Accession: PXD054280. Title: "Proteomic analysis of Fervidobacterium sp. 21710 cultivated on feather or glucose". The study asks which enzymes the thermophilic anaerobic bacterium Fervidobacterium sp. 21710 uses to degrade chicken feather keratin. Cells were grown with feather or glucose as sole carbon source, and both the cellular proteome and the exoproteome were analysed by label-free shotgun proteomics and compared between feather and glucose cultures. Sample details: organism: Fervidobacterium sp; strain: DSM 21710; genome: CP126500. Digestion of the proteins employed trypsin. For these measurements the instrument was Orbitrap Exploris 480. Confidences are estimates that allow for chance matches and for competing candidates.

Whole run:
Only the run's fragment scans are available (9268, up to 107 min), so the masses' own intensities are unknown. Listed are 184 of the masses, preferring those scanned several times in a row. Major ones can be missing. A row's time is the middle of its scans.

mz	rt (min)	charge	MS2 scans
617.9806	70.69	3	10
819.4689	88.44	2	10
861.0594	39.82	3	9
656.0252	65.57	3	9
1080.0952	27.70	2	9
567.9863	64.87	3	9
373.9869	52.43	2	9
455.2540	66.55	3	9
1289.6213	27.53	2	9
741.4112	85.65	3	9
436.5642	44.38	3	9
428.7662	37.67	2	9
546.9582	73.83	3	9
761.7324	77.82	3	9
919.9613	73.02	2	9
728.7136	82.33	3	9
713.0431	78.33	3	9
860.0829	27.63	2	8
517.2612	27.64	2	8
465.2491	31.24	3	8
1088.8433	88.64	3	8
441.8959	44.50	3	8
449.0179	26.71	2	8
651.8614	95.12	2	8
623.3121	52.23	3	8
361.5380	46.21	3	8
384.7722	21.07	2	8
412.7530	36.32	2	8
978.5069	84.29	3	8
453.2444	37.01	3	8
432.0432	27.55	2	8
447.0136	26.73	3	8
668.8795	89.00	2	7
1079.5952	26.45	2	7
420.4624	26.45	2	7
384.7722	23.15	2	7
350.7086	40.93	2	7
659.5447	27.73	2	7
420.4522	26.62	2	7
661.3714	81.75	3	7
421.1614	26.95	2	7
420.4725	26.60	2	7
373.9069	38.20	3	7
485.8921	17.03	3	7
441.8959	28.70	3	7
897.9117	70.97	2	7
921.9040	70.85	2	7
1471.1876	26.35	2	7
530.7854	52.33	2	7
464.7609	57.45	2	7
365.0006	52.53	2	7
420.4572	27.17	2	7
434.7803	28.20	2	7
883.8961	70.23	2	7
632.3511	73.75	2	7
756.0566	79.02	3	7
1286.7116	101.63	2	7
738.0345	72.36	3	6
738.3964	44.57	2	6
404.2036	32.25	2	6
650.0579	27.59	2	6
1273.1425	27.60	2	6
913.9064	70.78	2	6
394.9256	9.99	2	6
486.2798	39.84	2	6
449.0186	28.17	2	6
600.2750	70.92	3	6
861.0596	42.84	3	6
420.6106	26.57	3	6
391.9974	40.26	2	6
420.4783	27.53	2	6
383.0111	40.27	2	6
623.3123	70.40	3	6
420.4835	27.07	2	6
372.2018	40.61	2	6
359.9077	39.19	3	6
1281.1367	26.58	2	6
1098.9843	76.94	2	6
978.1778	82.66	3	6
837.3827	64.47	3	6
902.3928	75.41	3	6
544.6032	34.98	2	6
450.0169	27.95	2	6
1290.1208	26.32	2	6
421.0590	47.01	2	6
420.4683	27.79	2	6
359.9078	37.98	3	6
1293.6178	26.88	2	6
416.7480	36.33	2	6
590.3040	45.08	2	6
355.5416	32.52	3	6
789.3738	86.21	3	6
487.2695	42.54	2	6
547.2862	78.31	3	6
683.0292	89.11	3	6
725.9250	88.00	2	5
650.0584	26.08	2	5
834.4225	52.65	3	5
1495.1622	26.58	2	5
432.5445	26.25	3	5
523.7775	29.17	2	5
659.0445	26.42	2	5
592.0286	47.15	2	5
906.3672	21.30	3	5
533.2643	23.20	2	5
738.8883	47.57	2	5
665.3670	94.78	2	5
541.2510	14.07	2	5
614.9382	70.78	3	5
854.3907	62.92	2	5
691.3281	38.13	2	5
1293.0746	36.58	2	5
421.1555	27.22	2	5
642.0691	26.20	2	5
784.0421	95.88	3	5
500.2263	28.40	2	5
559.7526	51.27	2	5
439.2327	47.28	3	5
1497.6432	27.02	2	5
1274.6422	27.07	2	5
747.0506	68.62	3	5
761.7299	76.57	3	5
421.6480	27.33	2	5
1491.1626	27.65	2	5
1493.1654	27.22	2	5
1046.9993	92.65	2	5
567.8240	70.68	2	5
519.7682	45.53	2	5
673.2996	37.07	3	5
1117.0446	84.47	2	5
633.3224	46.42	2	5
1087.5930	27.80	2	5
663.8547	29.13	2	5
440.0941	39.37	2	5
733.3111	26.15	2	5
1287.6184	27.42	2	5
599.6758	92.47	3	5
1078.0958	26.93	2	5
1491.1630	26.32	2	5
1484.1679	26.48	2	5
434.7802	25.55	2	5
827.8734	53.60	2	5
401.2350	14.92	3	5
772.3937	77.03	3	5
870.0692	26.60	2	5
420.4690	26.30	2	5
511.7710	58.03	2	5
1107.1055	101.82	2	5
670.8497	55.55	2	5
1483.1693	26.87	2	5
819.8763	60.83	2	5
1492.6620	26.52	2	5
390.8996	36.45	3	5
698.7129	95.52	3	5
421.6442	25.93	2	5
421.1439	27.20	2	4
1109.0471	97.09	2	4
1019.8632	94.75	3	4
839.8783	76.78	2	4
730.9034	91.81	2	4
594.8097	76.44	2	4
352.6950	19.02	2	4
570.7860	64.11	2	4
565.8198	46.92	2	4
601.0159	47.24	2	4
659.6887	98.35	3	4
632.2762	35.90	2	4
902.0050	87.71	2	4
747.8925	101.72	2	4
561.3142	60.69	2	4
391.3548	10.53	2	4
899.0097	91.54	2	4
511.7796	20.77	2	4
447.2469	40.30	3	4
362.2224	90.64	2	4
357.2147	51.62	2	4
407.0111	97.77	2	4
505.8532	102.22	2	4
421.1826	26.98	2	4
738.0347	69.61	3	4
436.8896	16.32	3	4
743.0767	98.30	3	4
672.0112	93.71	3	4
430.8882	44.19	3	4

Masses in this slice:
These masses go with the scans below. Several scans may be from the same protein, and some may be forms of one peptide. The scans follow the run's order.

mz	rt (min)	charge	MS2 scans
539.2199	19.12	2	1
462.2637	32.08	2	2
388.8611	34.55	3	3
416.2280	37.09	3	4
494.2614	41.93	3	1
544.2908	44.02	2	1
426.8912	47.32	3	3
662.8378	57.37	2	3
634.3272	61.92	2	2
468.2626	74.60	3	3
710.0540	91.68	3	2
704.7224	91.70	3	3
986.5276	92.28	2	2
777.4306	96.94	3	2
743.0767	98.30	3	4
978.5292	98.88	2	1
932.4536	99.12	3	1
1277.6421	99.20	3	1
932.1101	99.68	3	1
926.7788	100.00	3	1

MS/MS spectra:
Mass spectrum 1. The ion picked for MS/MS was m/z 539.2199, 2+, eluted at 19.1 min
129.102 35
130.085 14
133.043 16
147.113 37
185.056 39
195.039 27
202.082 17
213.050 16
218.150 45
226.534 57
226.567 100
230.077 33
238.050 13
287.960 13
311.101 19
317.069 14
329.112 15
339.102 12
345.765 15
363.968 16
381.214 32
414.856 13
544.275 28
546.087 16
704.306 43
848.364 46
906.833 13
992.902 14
Top hit: DNGSC(cam)YYAK
Match confidence: very strong
Lower-ranked matches: -
Marked peaks: 848.364 -> y7; 218.150 -> y2; 704.306 -> y5; 147.113 -> y1; 129.102 -> y1-H2O; 230.077 -> b2; 381.214 -> y3; 544.275 -> y4; 202.082 -> a2; 133.043 -> imm C(cam); 213.050 -> b2-NH3; 130.085 -> y1-NH3

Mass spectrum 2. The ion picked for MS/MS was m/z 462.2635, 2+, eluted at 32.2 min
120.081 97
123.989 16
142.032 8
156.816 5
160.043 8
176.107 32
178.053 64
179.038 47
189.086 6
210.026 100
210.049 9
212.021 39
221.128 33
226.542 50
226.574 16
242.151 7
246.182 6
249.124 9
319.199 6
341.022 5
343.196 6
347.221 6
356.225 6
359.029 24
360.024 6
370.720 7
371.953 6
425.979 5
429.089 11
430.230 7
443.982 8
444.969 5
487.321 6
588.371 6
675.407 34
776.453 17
Top hit: FTSTLQVK
Match confidence: very strong
Lower-ranked matches: -
Marked peaks: 120.081 -> imm F; 675.407 -> y6; 221.128 -> a2; 776.453 -> y7; 249.124 -> b2; 430.230 -> internal-STLQ; 588.371 -> y5; 487.321 -> y4; 343.196 -> internal-TLQ; 246.182 -> y2

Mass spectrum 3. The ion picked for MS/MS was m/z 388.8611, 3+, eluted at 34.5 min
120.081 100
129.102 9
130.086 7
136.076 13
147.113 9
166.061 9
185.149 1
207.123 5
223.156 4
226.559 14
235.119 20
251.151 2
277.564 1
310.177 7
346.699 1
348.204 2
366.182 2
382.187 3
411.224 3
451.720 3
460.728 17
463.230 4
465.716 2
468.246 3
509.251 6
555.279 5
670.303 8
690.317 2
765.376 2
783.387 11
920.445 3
Top hit: FPHIDSGTYK
Match confidence: very strong
Lower-ranked matches: -
Marked peaks: 120.081 -> imm F; 235.119 -> internal-PH; 460.728 -> y8²⁺; 136.076 -> imm Y; 783.387 -> y7; 129.102 -> y1-H2O; 147.113 -> y1; 670.303 -> y6; 310.177 -> y2; 130.086 -> y1-NH3; 509.251 -> y9²⁺; 207.123 -> internal-PH-CO; 555.279 -> y5; 463.230 -> internal-PHID; 223.156 -> internal-HI-CO; 382.187 -> b3; 451.720 -> y8-H2O²⁺; 468.246 -> y4; 920.445 -> y8; 411.224 -> y3; 251.151 -> internal-HI; 348.204 -> internal-PHI; 765.376 -> y7-H2O

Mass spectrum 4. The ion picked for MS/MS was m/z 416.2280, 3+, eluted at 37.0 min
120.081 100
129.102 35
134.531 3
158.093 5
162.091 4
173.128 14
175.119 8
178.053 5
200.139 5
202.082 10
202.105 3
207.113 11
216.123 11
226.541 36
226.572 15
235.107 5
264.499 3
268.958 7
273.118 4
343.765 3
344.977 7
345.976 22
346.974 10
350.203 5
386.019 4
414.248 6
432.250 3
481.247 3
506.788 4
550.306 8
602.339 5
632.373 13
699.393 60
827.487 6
Top hit: FSNAKPWQIR
Match confidence: very strong
Lower-ranked matches: -
Marked peaks: 120.081 -> imm F; 699.393 -> y5; 207.113 -> a2; 202.082 -> internal-SN; 550.306 -> y9²⁺; 175.119 -> y1; 827.487 -> y6; 414.248 -> y6²⁺; 235.107 -> b2; 602.339 -> y4; 200.139 -> internal-AK; 350.203 -> y5²⁺; 158.093 -> y1-NH3; 506.788 -> y8²⁺; 273.118 -> internal-SNA

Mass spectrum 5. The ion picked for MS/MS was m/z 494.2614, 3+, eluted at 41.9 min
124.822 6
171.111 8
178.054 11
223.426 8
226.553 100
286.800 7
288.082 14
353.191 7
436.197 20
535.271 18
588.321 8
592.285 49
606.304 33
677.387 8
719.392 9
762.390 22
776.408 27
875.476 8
Top hit: RTGYNIGLAVTC(cam)R
Match confidence: very strong
Lower-ranked matches: -
Marked peaks: 592.285 -> b5; 606.304 -> y5; 776.408 -> y7; 762.390 -> b7; 436.197 -> y3; 535.271 -> y4; 719.392 -> y6; 875.476 -> b8; 171.111 -> internal-IG; 353.191 -> b6²⁺

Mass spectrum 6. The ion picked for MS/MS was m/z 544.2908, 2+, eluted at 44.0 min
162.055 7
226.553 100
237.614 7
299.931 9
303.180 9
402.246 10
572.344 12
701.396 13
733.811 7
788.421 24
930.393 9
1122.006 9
Top hit: ASVEEIGNIR
Match confidence: strong
Lower-ranked matches: -
Marked peaks: 701.396 -> y6; 572.344 -> y5; 402.246 -> y3

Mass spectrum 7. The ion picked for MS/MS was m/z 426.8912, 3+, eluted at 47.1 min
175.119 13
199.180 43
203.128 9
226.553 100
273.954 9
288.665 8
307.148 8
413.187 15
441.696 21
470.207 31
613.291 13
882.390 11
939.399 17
Top hit: IIIGGPDHWDR
Match confidence: very strong
Lower-ranked matches: -
Marked peaks: 199.180 -> a2; 470.207 -> y8²⁺; 441.696 -> y7²⁺; 939.399 -> y8; 413.187 -> y6²⁺; 613.291 -> y4; 175.119 -> y1; 882.390 -> y7; 307.148 -> y4²⁺

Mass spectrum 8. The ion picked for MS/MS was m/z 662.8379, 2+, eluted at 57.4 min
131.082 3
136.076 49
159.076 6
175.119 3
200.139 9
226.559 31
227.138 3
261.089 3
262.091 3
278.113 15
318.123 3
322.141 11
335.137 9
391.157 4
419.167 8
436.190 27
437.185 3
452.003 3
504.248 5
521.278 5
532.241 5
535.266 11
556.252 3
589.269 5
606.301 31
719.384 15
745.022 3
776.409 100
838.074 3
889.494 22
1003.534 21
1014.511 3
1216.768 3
Relative to scan 5, this peptide measures about 156.10 Da lighter. The peaks in common include that scan's y4, y5 and y7. Shifted by that mass: scan 5's b5 to 436.190 (b4 here), b8 to 719.384 (b7 here).
Top hit: TGYNIGLAVTC(cam)R
Match confidence: very strong
Lower-ranked matches: -
Marked peaks: 776.409 -> y7; 136.076 -> imm Y; 606.301 -> y5; 436.190 -> b4; 889.494 -> b9; 1003.534 -> y9; 278.113 -> internal-YN; 719.384 -> b7; 535.266 -> y4; 322.141 -> b3; 335.137 -> internal-GYN; 419.167 -> y3-NH3; 159.076 -> b2; 589.269 -> b6-NH3; 532.241 -> b5-NH3; 175.119 -> y1; 318.123 -> y2-NH3; 131.082 -> a2

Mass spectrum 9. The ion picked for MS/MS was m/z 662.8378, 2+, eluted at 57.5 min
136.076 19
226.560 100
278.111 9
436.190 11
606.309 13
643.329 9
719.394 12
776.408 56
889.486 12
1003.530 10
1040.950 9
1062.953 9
The same precursor as scan 8 and at about the same time. Recurring here: scan 8's b4, b9, y5, y7 and y9.
Top hit: TGYNIGLAVTC(cam)R
Match confidence: very strong
Lower-ranked matches: -
Marked peaks: 776.408 -> y7; 136.076 -> imm Y; 606.309 -> y5; 889.486 -> b9; 719.394 -> y6; 436.190 -> b4; 1003.530 -> y9

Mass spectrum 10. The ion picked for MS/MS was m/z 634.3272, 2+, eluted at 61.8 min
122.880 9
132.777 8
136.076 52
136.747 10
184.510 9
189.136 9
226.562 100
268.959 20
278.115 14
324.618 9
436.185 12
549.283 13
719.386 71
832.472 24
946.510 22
Compared with scan 9, this peptide measures about 57.02 Da lighter. Recurring here: scan 9's b4. Moved by the same mass: that scan's y5 to 549.283, y9 to 946.510.
Top hit: TGYNIGLAVTCR
Match confidence: strong
Lower-ranked matches: -
Marked peaks: 136.076 -> imm Y; 832.472 -> y8; 946.510 -> y9; 278.115 -> internal-YN; 549.283 -> y5; 436.185 -> b4

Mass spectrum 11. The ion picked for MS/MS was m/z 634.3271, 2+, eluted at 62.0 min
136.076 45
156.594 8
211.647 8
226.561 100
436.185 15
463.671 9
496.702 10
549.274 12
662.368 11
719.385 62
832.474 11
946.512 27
The same precursor as scan 10 and at about the same time. Recurring here: scan 10's b4, y8 and y9.
Top hit: TGYNIGLAVTCR
Match confidence: strong
Lower-ranked matches: -
Marked peaks: 719.385 -> b7; 136.076 -> imm Y; 946.512 -> y9; 436.185 -> b4; 549.274 -> b5; 662.368 -> y6; 832.474 -> y8

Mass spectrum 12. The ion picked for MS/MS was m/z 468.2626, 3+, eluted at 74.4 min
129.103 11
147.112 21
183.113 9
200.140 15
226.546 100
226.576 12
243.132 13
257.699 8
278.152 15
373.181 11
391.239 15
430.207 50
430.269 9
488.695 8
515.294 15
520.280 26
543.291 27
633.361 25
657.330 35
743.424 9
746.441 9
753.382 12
Top hit: RTDGLNLIELMK
Match confidence: very strong
Lower-ranked matches: -
Marked peaks: 430.207 -> b4; 657.330 -> b6; 543.291 -> b5; 520.280 -> y4; 633.361 -> y5; 147.112 -> y1; 515.294 -> a5; 278.152 -> y2; 391.239 -> y3; 243.132 -> internal-IE; 753.382 -> b7-NH3; 373.181 -> b3; 129.103 -> y1-H2O; 746.441 -> y6

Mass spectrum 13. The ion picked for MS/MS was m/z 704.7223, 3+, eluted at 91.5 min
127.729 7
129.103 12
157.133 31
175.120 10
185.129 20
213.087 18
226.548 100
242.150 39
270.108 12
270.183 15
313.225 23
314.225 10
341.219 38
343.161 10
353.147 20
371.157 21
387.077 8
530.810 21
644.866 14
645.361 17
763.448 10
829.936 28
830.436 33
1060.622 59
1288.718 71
Top hit: AIGVLPDGTPMPSIFEIAKR
Match confidence: strong
Lower-ranked matches: -
Marked peaks: 1288.718 -> y11; 1060.622 -> y9; 242.150 -> b3; 341.219 -> b4; 830.436 -> y15²⁺ 13C; 157.133 -> a2; 829.936 -> y15²⁺; 313.225 -> a4; 530.810 -> y9²⁺; 371.157 -> internal-PDGT; 185.129 -> b2; 213.087 -> internal-PD; 645.361 -> y11²⁺ 13C; 270.183 -> internal-IGV; 644.866 -> y11²⁺; 270.108 -> internal-PDG; 175.120 -> y1; 763.448 -> y6

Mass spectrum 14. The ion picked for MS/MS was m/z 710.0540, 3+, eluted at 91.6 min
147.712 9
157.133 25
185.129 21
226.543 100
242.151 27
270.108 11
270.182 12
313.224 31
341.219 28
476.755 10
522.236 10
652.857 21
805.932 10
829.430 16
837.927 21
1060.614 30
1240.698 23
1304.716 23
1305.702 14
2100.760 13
Compared with scan 13, this peptide measures about 16.00 Da heavier. Shared peaks include that scan's b2, b3, b4 and y9. Moved by the same mass, divided by the ion's charge: scan 13's y11 to 1304.716, y11²⁺ to 652.857, y15²⁺ to 837.927.
Top hit: AIGVLPDGTPM(ox)PSIFEIAKR
Match confidence: strong
Lower-ranked matches: -
Marked peaks: 313.224 -> a4; 1060.614 -> y9; 341.219 -> b4; 242.151 -> b3; 157.133 -> a2; 1304.716 -> y11; 652.857 -> y11²⁺; 837.927 -> y15²⁺; 185.129 -> b2; 270.182 -> internal-IGV; 270.108 -> internal-PDG; 805.932 -> y15-CH4SO²⁺

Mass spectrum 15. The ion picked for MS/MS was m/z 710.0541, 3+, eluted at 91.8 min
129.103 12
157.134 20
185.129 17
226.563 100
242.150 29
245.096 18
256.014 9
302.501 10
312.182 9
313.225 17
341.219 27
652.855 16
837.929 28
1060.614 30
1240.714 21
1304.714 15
Same precursor as scan 14 and at about the same time. Recurring here: that scan's b2, b3, b4, y9, y11, y11²⁺ and y15²⁺.
Top hit: AIGVLPDGTPM(ox)PSIFEIAKR
Match confidence: strong
Lower-ranked matches: -
Marked peaks: 1060.614 -> y9; 242.150 -> b3; 837.929 -> y15²⁺; 341.219 -> b4; 1240.714 -> y11-CH4SO; 157.134 -> a2; 245.096 -> internal-PM(ox); 185.129 -> b2; 313.225 -> a4; 652.855 -> y11²⁺; 1304.714 -> y11

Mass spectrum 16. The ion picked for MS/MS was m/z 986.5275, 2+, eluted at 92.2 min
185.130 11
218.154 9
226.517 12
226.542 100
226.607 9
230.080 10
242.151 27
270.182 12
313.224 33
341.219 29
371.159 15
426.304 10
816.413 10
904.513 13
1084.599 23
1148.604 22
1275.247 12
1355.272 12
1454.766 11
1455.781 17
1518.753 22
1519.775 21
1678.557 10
Compared with scan 14, this peptide measures about 156.10 Da lighter. Recurring here: that scan's b2, b3 and b4. Shifted by that mass: that scan's y9 to 904.513 (y8 here), y11 to 1148.604 (y10 here).
Top hit: AIGVLPDGTPM(ox)PSIFEIAK
Match confidence: strong
Lower-ranked matches: -
Marked peaks: 313.224 -> y3-H2O; 341.219 -> b4; 242.151 -> b3; 1084.599 -> y10-CH4SO; 1518.753 -> y14; 1148.604 -> y10; 371.159 -> internal-PDGT; 904.513 -> y8; 270.182 -> internal-IGV; 185.130 -> b2; 816.413 -> y15²⁺; 218.154 -> y2

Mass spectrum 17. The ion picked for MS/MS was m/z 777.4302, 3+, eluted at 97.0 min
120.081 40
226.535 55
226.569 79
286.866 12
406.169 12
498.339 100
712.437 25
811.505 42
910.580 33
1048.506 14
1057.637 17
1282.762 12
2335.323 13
Top hit: FGTDLSALKDPQFVVVDPLLR
Match confidence: strong
Lower-ranked matches: -
Marked peaks: 498.339 -> y4; 811.505 -> y7; 120.081 -> imm F; 910.580 -> y8; 712.437 -> y6; 1057.637 -> y9; 1282.762 -> y11

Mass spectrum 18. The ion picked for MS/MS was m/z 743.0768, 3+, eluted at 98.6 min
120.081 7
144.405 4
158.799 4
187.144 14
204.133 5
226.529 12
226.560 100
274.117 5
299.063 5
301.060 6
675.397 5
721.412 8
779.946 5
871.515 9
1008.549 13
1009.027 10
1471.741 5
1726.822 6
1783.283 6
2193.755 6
Top hit: unassigned

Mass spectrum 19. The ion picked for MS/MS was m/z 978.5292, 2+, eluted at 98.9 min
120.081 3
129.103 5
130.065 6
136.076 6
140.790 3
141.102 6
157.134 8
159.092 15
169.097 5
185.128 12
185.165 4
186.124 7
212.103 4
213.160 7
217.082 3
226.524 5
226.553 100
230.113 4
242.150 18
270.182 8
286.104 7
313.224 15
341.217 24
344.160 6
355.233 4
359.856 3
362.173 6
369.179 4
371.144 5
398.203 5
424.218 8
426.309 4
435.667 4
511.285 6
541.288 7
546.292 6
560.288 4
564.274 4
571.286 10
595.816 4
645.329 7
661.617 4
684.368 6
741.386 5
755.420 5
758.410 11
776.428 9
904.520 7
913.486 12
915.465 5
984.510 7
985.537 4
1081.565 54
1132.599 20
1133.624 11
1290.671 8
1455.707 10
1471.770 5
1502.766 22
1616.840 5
Compared with scan 16, this peptide measures about 16.00 Da lighter. The peaks in common include that scan's b2, b3, b4 and y8. Shifted by that mass: that scan's y10 to 1132.599, y14 to 1502.766.
Top hit: AIGVLPDGTPMPSIFEIAK
Match confidence: strong
Lower-ranked matches: -
Marked peaks: 341.217 -> b4; 1502.766 -> y14; 1132.599 -> y10; 242.150 -> b3; 313.224 -> y3-H2O; 185.128 -> b2; 1290.671 -> y12; 270.182 -> internal-IGV; 157.134 -> a2; 904.520 -> y8; 129.103 -> y1-H2O; 120.081 -> imm F

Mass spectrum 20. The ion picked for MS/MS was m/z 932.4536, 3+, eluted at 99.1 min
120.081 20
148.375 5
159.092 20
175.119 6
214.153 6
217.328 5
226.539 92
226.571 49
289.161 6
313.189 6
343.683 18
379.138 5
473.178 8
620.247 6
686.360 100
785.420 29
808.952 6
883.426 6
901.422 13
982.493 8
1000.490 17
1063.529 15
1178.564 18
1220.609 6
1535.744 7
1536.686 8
Top hit: QLAESGTVDVIFGGGWDMFVPTAQGGR
Match confidence: strong
Lower-ranked matches: -
Marked peaks: 686.360 -> y7; 785.420 -> y8; 159.092 -> imm W; 120.081 -> imm F; 343.683 -> y7²⁺; 1178.564 -> y11; 1000.490 -> b10; 1063.529 -> y10; 901.422 -> b9; 982.493 -> b10-H2O; 289.161 -> y3; 214.153 -> a2; 883.426 -> b9-H2O; 175.119 -> y1; 313.189 -> b3

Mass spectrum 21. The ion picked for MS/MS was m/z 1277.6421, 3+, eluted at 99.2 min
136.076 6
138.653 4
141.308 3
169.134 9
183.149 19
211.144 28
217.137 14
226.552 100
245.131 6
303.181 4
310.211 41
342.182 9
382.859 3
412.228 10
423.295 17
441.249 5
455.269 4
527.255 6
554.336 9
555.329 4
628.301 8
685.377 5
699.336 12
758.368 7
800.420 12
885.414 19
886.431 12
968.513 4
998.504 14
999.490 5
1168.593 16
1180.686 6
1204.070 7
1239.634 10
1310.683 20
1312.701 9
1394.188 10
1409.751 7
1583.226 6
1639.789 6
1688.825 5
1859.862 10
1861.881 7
Top hit: IMPIVIFDDPALVGGNGYVGDDYVAAGIIWATDHGAK
Match confidence: strong
Lower-ranked matches: -
Marked peaks: 310.211 -> internal-PIV; 1310.683 -> y13; 885.414 -> y8; 423.295 -> internal-PIVI; 1168.593 -> y11; 217.137 -> a2; 998.504 -> y9; 699.336 -> y7; 412.228 -> y4; 1239.634 -> y12; 1394.188 -> y28²⁺; 1859.862 -> y18; 554.336 -> b5; 342.182 -> b3; 628.301 -> y6; 1204.070 -> y24²⁺; 1409.751 -> y14; 136.076 -> imm Y; 527.255 -> y5; 245.131 -> b2; 1688.825 -> y33²⁺; 441.249 -> internal-MPIV; 455.269 -> b4

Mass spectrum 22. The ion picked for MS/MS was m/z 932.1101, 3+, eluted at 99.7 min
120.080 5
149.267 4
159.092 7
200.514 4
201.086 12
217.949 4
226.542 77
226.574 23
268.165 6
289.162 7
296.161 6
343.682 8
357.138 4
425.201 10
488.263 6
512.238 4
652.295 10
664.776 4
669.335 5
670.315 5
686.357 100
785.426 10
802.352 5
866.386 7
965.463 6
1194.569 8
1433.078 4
Against scan 20, the neutral mass is about 1.03 Da lighter. The peaks in common include that scan's y3, y7, y7²⁺ and y8.
Top hit: (pyro)-QLAESGTVDVIFGGGWDM(ox)FVPTAQGGR
Match confidence: strong
Lower-ranked matches: -
Marked peaks: 686.357 -> y7; 201.086 -> internal-AE; 785.426 -> y8; 652.295 -> b7-H2O; 425.201 -> b4; 343.682 -> y7²⁺; 1194.569 -> y11; 159.092 -> imm W; 289.162 -> y3; 866.386 -> b9-H2O; 965.463 -> b10-H2O; 488.263 -> y5; 268.165 -> a3; 296.161 -> b3; 669.335 -> y7-NH3; 670.315 -> b7; 120.080 -> imm F; 512.238 -> b5

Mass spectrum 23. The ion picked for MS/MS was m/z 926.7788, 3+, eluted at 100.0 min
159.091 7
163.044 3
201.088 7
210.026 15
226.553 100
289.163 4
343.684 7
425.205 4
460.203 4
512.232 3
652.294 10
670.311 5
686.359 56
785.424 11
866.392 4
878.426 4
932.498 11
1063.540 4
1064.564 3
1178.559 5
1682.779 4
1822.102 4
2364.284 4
Against scan 22, this peptide measures about 15.99 Da lighter. Shared peaks include that scan's b4, b5, b7, y3, y7, y7²⁺ and y8. Moved by the same mass: scan 22's y11 to 1178.559.
Top hit: (pyro)-QLAESGTVDVIFGGGWDMFVPTAQGGR
Match confidence: strong
Lower-ranked matches: -
Marked peaks: 686.359 -> y7; 932.498 -> y9; 785.424 -> y8; 652.294 -> b7-H2O; 201.088 -> internal-AE; 159.091 -> imm W; 343.684 -> y7²⁺; 1178.559 -> y11; 670.311 -> b7; 866.392 -> b9-H2O; 425.205 -> b4; 1063.540 -> y10; 1682.779 -> y16; 289.163 -> y3; 512.232 -> b5

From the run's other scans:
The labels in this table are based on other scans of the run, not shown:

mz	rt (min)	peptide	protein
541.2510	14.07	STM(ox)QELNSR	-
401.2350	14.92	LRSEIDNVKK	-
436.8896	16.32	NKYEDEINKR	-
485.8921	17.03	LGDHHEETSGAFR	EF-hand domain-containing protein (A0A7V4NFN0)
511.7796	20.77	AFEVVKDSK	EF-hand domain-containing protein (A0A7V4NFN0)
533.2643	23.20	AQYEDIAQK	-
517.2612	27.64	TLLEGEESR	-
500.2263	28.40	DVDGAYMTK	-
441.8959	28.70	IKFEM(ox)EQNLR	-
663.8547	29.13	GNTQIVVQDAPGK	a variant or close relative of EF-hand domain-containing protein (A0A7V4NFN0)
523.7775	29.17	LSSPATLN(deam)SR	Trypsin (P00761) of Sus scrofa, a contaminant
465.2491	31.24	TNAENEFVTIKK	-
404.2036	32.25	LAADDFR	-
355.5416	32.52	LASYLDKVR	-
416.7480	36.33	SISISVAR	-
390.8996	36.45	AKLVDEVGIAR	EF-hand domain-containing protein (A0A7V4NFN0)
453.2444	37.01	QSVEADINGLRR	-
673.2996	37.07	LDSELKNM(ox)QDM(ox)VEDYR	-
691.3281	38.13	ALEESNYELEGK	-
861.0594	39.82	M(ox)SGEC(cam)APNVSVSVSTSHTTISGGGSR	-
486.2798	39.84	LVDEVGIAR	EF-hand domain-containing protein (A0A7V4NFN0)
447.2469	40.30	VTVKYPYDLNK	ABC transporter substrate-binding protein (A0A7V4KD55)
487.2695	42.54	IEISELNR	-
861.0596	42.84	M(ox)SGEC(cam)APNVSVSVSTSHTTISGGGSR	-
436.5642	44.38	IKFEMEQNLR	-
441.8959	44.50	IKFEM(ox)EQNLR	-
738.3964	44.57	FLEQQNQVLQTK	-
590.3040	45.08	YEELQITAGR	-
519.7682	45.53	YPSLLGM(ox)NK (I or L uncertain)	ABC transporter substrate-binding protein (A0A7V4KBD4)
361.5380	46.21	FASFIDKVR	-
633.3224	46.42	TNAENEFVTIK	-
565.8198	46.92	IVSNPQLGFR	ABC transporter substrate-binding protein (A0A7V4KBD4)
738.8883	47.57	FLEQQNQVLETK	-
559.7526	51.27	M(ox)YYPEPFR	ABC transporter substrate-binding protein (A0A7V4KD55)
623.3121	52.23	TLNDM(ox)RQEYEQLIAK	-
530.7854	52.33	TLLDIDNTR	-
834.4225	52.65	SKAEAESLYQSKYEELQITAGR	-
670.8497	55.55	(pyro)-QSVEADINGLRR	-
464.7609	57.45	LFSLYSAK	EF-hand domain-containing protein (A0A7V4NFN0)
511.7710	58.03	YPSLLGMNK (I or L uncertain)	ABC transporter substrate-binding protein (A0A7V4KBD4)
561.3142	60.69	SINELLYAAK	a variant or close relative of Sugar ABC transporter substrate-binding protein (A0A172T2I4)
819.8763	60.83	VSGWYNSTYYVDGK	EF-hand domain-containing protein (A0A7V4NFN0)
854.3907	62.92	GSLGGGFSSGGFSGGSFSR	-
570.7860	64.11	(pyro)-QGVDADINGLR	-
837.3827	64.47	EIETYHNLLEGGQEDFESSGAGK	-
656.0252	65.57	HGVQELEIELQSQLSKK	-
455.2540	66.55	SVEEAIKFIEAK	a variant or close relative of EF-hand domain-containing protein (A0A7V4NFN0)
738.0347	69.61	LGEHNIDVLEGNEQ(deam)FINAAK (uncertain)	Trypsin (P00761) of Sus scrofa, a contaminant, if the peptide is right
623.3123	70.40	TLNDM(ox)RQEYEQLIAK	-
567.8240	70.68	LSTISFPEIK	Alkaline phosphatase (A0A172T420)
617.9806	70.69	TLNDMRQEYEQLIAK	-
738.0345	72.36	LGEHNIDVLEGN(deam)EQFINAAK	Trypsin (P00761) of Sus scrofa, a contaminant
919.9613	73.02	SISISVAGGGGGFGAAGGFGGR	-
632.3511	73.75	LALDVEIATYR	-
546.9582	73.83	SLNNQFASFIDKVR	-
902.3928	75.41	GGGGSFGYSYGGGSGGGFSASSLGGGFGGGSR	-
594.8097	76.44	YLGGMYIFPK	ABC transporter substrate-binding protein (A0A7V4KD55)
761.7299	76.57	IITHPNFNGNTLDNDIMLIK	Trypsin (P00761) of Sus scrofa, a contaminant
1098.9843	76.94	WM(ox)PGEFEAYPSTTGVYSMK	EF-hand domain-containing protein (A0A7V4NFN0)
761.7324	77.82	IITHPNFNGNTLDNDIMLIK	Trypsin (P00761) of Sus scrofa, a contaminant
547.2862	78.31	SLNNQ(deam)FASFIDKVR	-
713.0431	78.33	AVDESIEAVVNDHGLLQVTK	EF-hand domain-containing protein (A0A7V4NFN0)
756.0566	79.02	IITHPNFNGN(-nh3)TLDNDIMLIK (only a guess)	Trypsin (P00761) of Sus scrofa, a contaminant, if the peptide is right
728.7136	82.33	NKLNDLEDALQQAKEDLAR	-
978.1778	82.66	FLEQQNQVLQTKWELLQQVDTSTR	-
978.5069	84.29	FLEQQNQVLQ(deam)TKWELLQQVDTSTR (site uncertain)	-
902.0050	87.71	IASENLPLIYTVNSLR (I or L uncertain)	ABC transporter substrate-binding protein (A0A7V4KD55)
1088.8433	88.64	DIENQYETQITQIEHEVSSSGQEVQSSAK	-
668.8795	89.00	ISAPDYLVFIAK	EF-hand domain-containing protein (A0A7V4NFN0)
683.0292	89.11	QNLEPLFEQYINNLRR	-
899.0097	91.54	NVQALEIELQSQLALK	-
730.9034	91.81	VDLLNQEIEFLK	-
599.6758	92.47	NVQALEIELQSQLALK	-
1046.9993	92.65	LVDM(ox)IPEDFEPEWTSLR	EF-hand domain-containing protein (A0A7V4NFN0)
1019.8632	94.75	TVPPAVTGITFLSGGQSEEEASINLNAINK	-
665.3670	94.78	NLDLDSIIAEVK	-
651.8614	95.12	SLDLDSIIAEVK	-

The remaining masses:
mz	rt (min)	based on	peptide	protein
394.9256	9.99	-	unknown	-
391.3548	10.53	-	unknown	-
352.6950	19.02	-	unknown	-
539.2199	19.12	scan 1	DNGSC(cam)YYAK	Peptidase S8 (A0A7C4VVZ5)
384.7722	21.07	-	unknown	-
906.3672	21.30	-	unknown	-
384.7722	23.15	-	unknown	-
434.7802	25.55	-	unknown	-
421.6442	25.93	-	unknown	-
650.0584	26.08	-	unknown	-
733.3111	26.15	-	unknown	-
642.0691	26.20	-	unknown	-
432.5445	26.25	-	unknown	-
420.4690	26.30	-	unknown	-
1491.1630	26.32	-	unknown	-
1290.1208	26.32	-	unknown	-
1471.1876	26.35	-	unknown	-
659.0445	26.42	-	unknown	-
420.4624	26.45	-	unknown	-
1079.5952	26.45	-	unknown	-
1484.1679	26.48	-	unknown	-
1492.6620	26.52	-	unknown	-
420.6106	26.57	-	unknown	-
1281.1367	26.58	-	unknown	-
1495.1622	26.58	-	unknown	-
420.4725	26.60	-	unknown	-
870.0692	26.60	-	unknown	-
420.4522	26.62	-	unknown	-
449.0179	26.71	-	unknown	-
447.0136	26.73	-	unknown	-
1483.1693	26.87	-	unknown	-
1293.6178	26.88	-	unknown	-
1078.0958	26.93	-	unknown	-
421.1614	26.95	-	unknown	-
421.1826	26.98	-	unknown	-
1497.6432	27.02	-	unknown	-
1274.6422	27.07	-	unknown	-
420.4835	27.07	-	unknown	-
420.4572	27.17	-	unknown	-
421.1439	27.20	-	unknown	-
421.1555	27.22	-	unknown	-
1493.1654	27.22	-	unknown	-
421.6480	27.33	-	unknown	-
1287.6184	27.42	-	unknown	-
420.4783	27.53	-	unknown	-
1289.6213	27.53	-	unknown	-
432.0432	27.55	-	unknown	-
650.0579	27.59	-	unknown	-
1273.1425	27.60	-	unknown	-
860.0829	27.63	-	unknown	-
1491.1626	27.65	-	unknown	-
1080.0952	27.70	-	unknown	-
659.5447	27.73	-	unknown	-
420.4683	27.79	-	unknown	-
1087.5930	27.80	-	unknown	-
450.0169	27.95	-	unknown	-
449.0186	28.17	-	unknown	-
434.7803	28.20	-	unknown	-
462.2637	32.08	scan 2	FTSTLQVK	Peptidase S8 (A0A7C4VVZ5)
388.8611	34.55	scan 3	FPHIDSGTYK	Peptidase S8 (A0A7C4VVZ5)
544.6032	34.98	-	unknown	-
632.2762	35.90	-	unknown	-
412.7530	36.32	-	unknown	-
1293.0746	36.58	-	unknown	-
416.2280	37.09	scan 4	FSNAKPWQIR	Peptidase S8 (A0A7C4VVZ5)
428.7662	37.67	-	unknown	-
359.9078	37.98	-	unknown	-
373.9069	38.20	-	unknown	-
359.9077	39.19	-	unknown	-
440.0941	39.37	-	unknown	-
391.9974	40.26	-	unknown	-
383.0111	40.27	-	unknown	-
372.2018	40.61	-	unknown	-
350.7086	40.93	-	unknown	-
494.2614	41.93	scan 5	RTGYNIGLAVTC(cam)R	Alkaline phosphatase (A0A172T420)
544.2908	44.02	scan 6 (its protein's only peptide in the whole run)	ASVEEIGNIR	Methyl-accepting chemotaxis protein (A0A7V4KC43) (rests on one peptide)
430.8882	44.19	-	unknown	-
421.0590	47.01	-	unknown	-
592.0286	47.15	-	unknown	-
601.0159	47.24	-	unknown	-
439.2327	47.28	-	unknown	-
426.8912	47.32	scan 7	IIIGGPDHWDR	Peptidase S8 (A0A7C4VVZ5)
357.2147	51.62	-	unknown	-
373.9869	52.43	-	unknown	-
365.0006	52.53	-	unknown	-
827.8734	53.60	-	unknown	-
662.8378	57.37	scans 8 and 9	TGYNIGLAVTC(cam)R	Alkaline phosphatase (A0A172T420)
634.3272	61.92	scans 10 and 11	TGYNIGLAVTCR	Alkaline phosphatase (A0A172T420)
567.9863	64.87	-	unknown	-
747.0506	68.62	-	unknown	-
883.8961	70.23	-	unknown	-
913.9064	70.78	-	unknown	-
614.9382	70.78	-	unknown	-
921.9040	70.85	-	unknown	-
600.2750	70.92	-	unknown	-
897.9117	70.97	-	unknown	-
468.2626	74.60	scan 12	RTDGLNLIELMK	Alkaline phosphatase (A0A172T420)
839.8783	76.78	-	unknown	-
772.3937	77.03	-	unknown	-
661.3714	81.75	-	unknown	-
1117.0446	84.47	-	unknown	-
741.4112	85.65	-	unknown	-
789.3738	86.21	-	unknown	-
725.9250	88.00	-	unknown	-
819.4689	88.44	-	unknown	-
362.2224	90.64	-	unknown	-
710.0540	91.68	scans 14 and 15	AIGVLPDGTPM(ox)PSIFEIAKR	Alkaline phosphatase (A0A172T420)
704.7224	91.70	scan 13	AIGVLPDGTPMPSIFEIAKR	Alkaline phosphatase (A0A172T420)
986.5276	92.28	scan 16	AIGVLPDGTPM(ox)PSIFEIAK	Alkaline phosphatase (A0A172T420)
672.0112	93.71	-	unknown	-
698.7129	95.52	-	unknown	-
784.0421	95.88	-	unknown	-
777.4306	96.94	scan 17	FGTDLSALKDPQFVVVDPLLR	Peptidase S8 (A0A7C4VVZ5)
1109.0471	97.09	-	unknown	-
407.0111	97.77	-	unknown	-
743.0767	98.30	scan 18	unknown	-
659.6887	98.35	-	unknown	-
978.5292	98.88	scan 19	AIGVLPDGTPMPSIFEIAK	Alkaline phosphatase (A0A172T420)
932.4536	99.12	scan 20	QLAESGTVDVIFGGGWDMFVPTAQGGR	Alkaline phosphatase (A0A172T420)
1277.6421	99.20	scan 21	IMPIVIFDDPALVGGNGYVGDDYVAAGIIWATDHGAK	Peptidase S8 (A0A7C4VVZ5)
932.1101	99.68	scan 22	(pyro)-QLAESGTVDVIFGGGWDM(ox)FVPTAQGGR	Alkaline phosphatase (A0A172T420)
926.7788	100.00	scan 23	(pyro)-QLAESGTVDVIFGGGWDMFVPTAQGGR	Alkaline phosphatase (A0A172T420)
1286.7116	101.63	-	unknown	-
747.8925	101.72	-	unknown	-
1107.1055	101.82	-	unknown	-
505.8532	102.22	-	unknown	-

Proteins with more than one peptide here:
- Scans 1, 2, 3, 4, 7, 17 and 21: 7 peptides of Peptidase S8 (ENT72_05035, A0A7C4VVZ5, Fervidobacterium pennivorans). These scans cover residues 254-290, 426-435, 501-509, 518-538 and 582-610 of its 699 residues.
- Scans 5, 8, 9, 10, 11, 12, 13, 14, 15, 16, 19, 20, 22 and 23: 6 peptides of Alkaline phosphatase (JM64_07260, A0A172T420, Fervidobacterium pennivorans). These scans cover residues 87-118 and 143-181 of its 436 residues.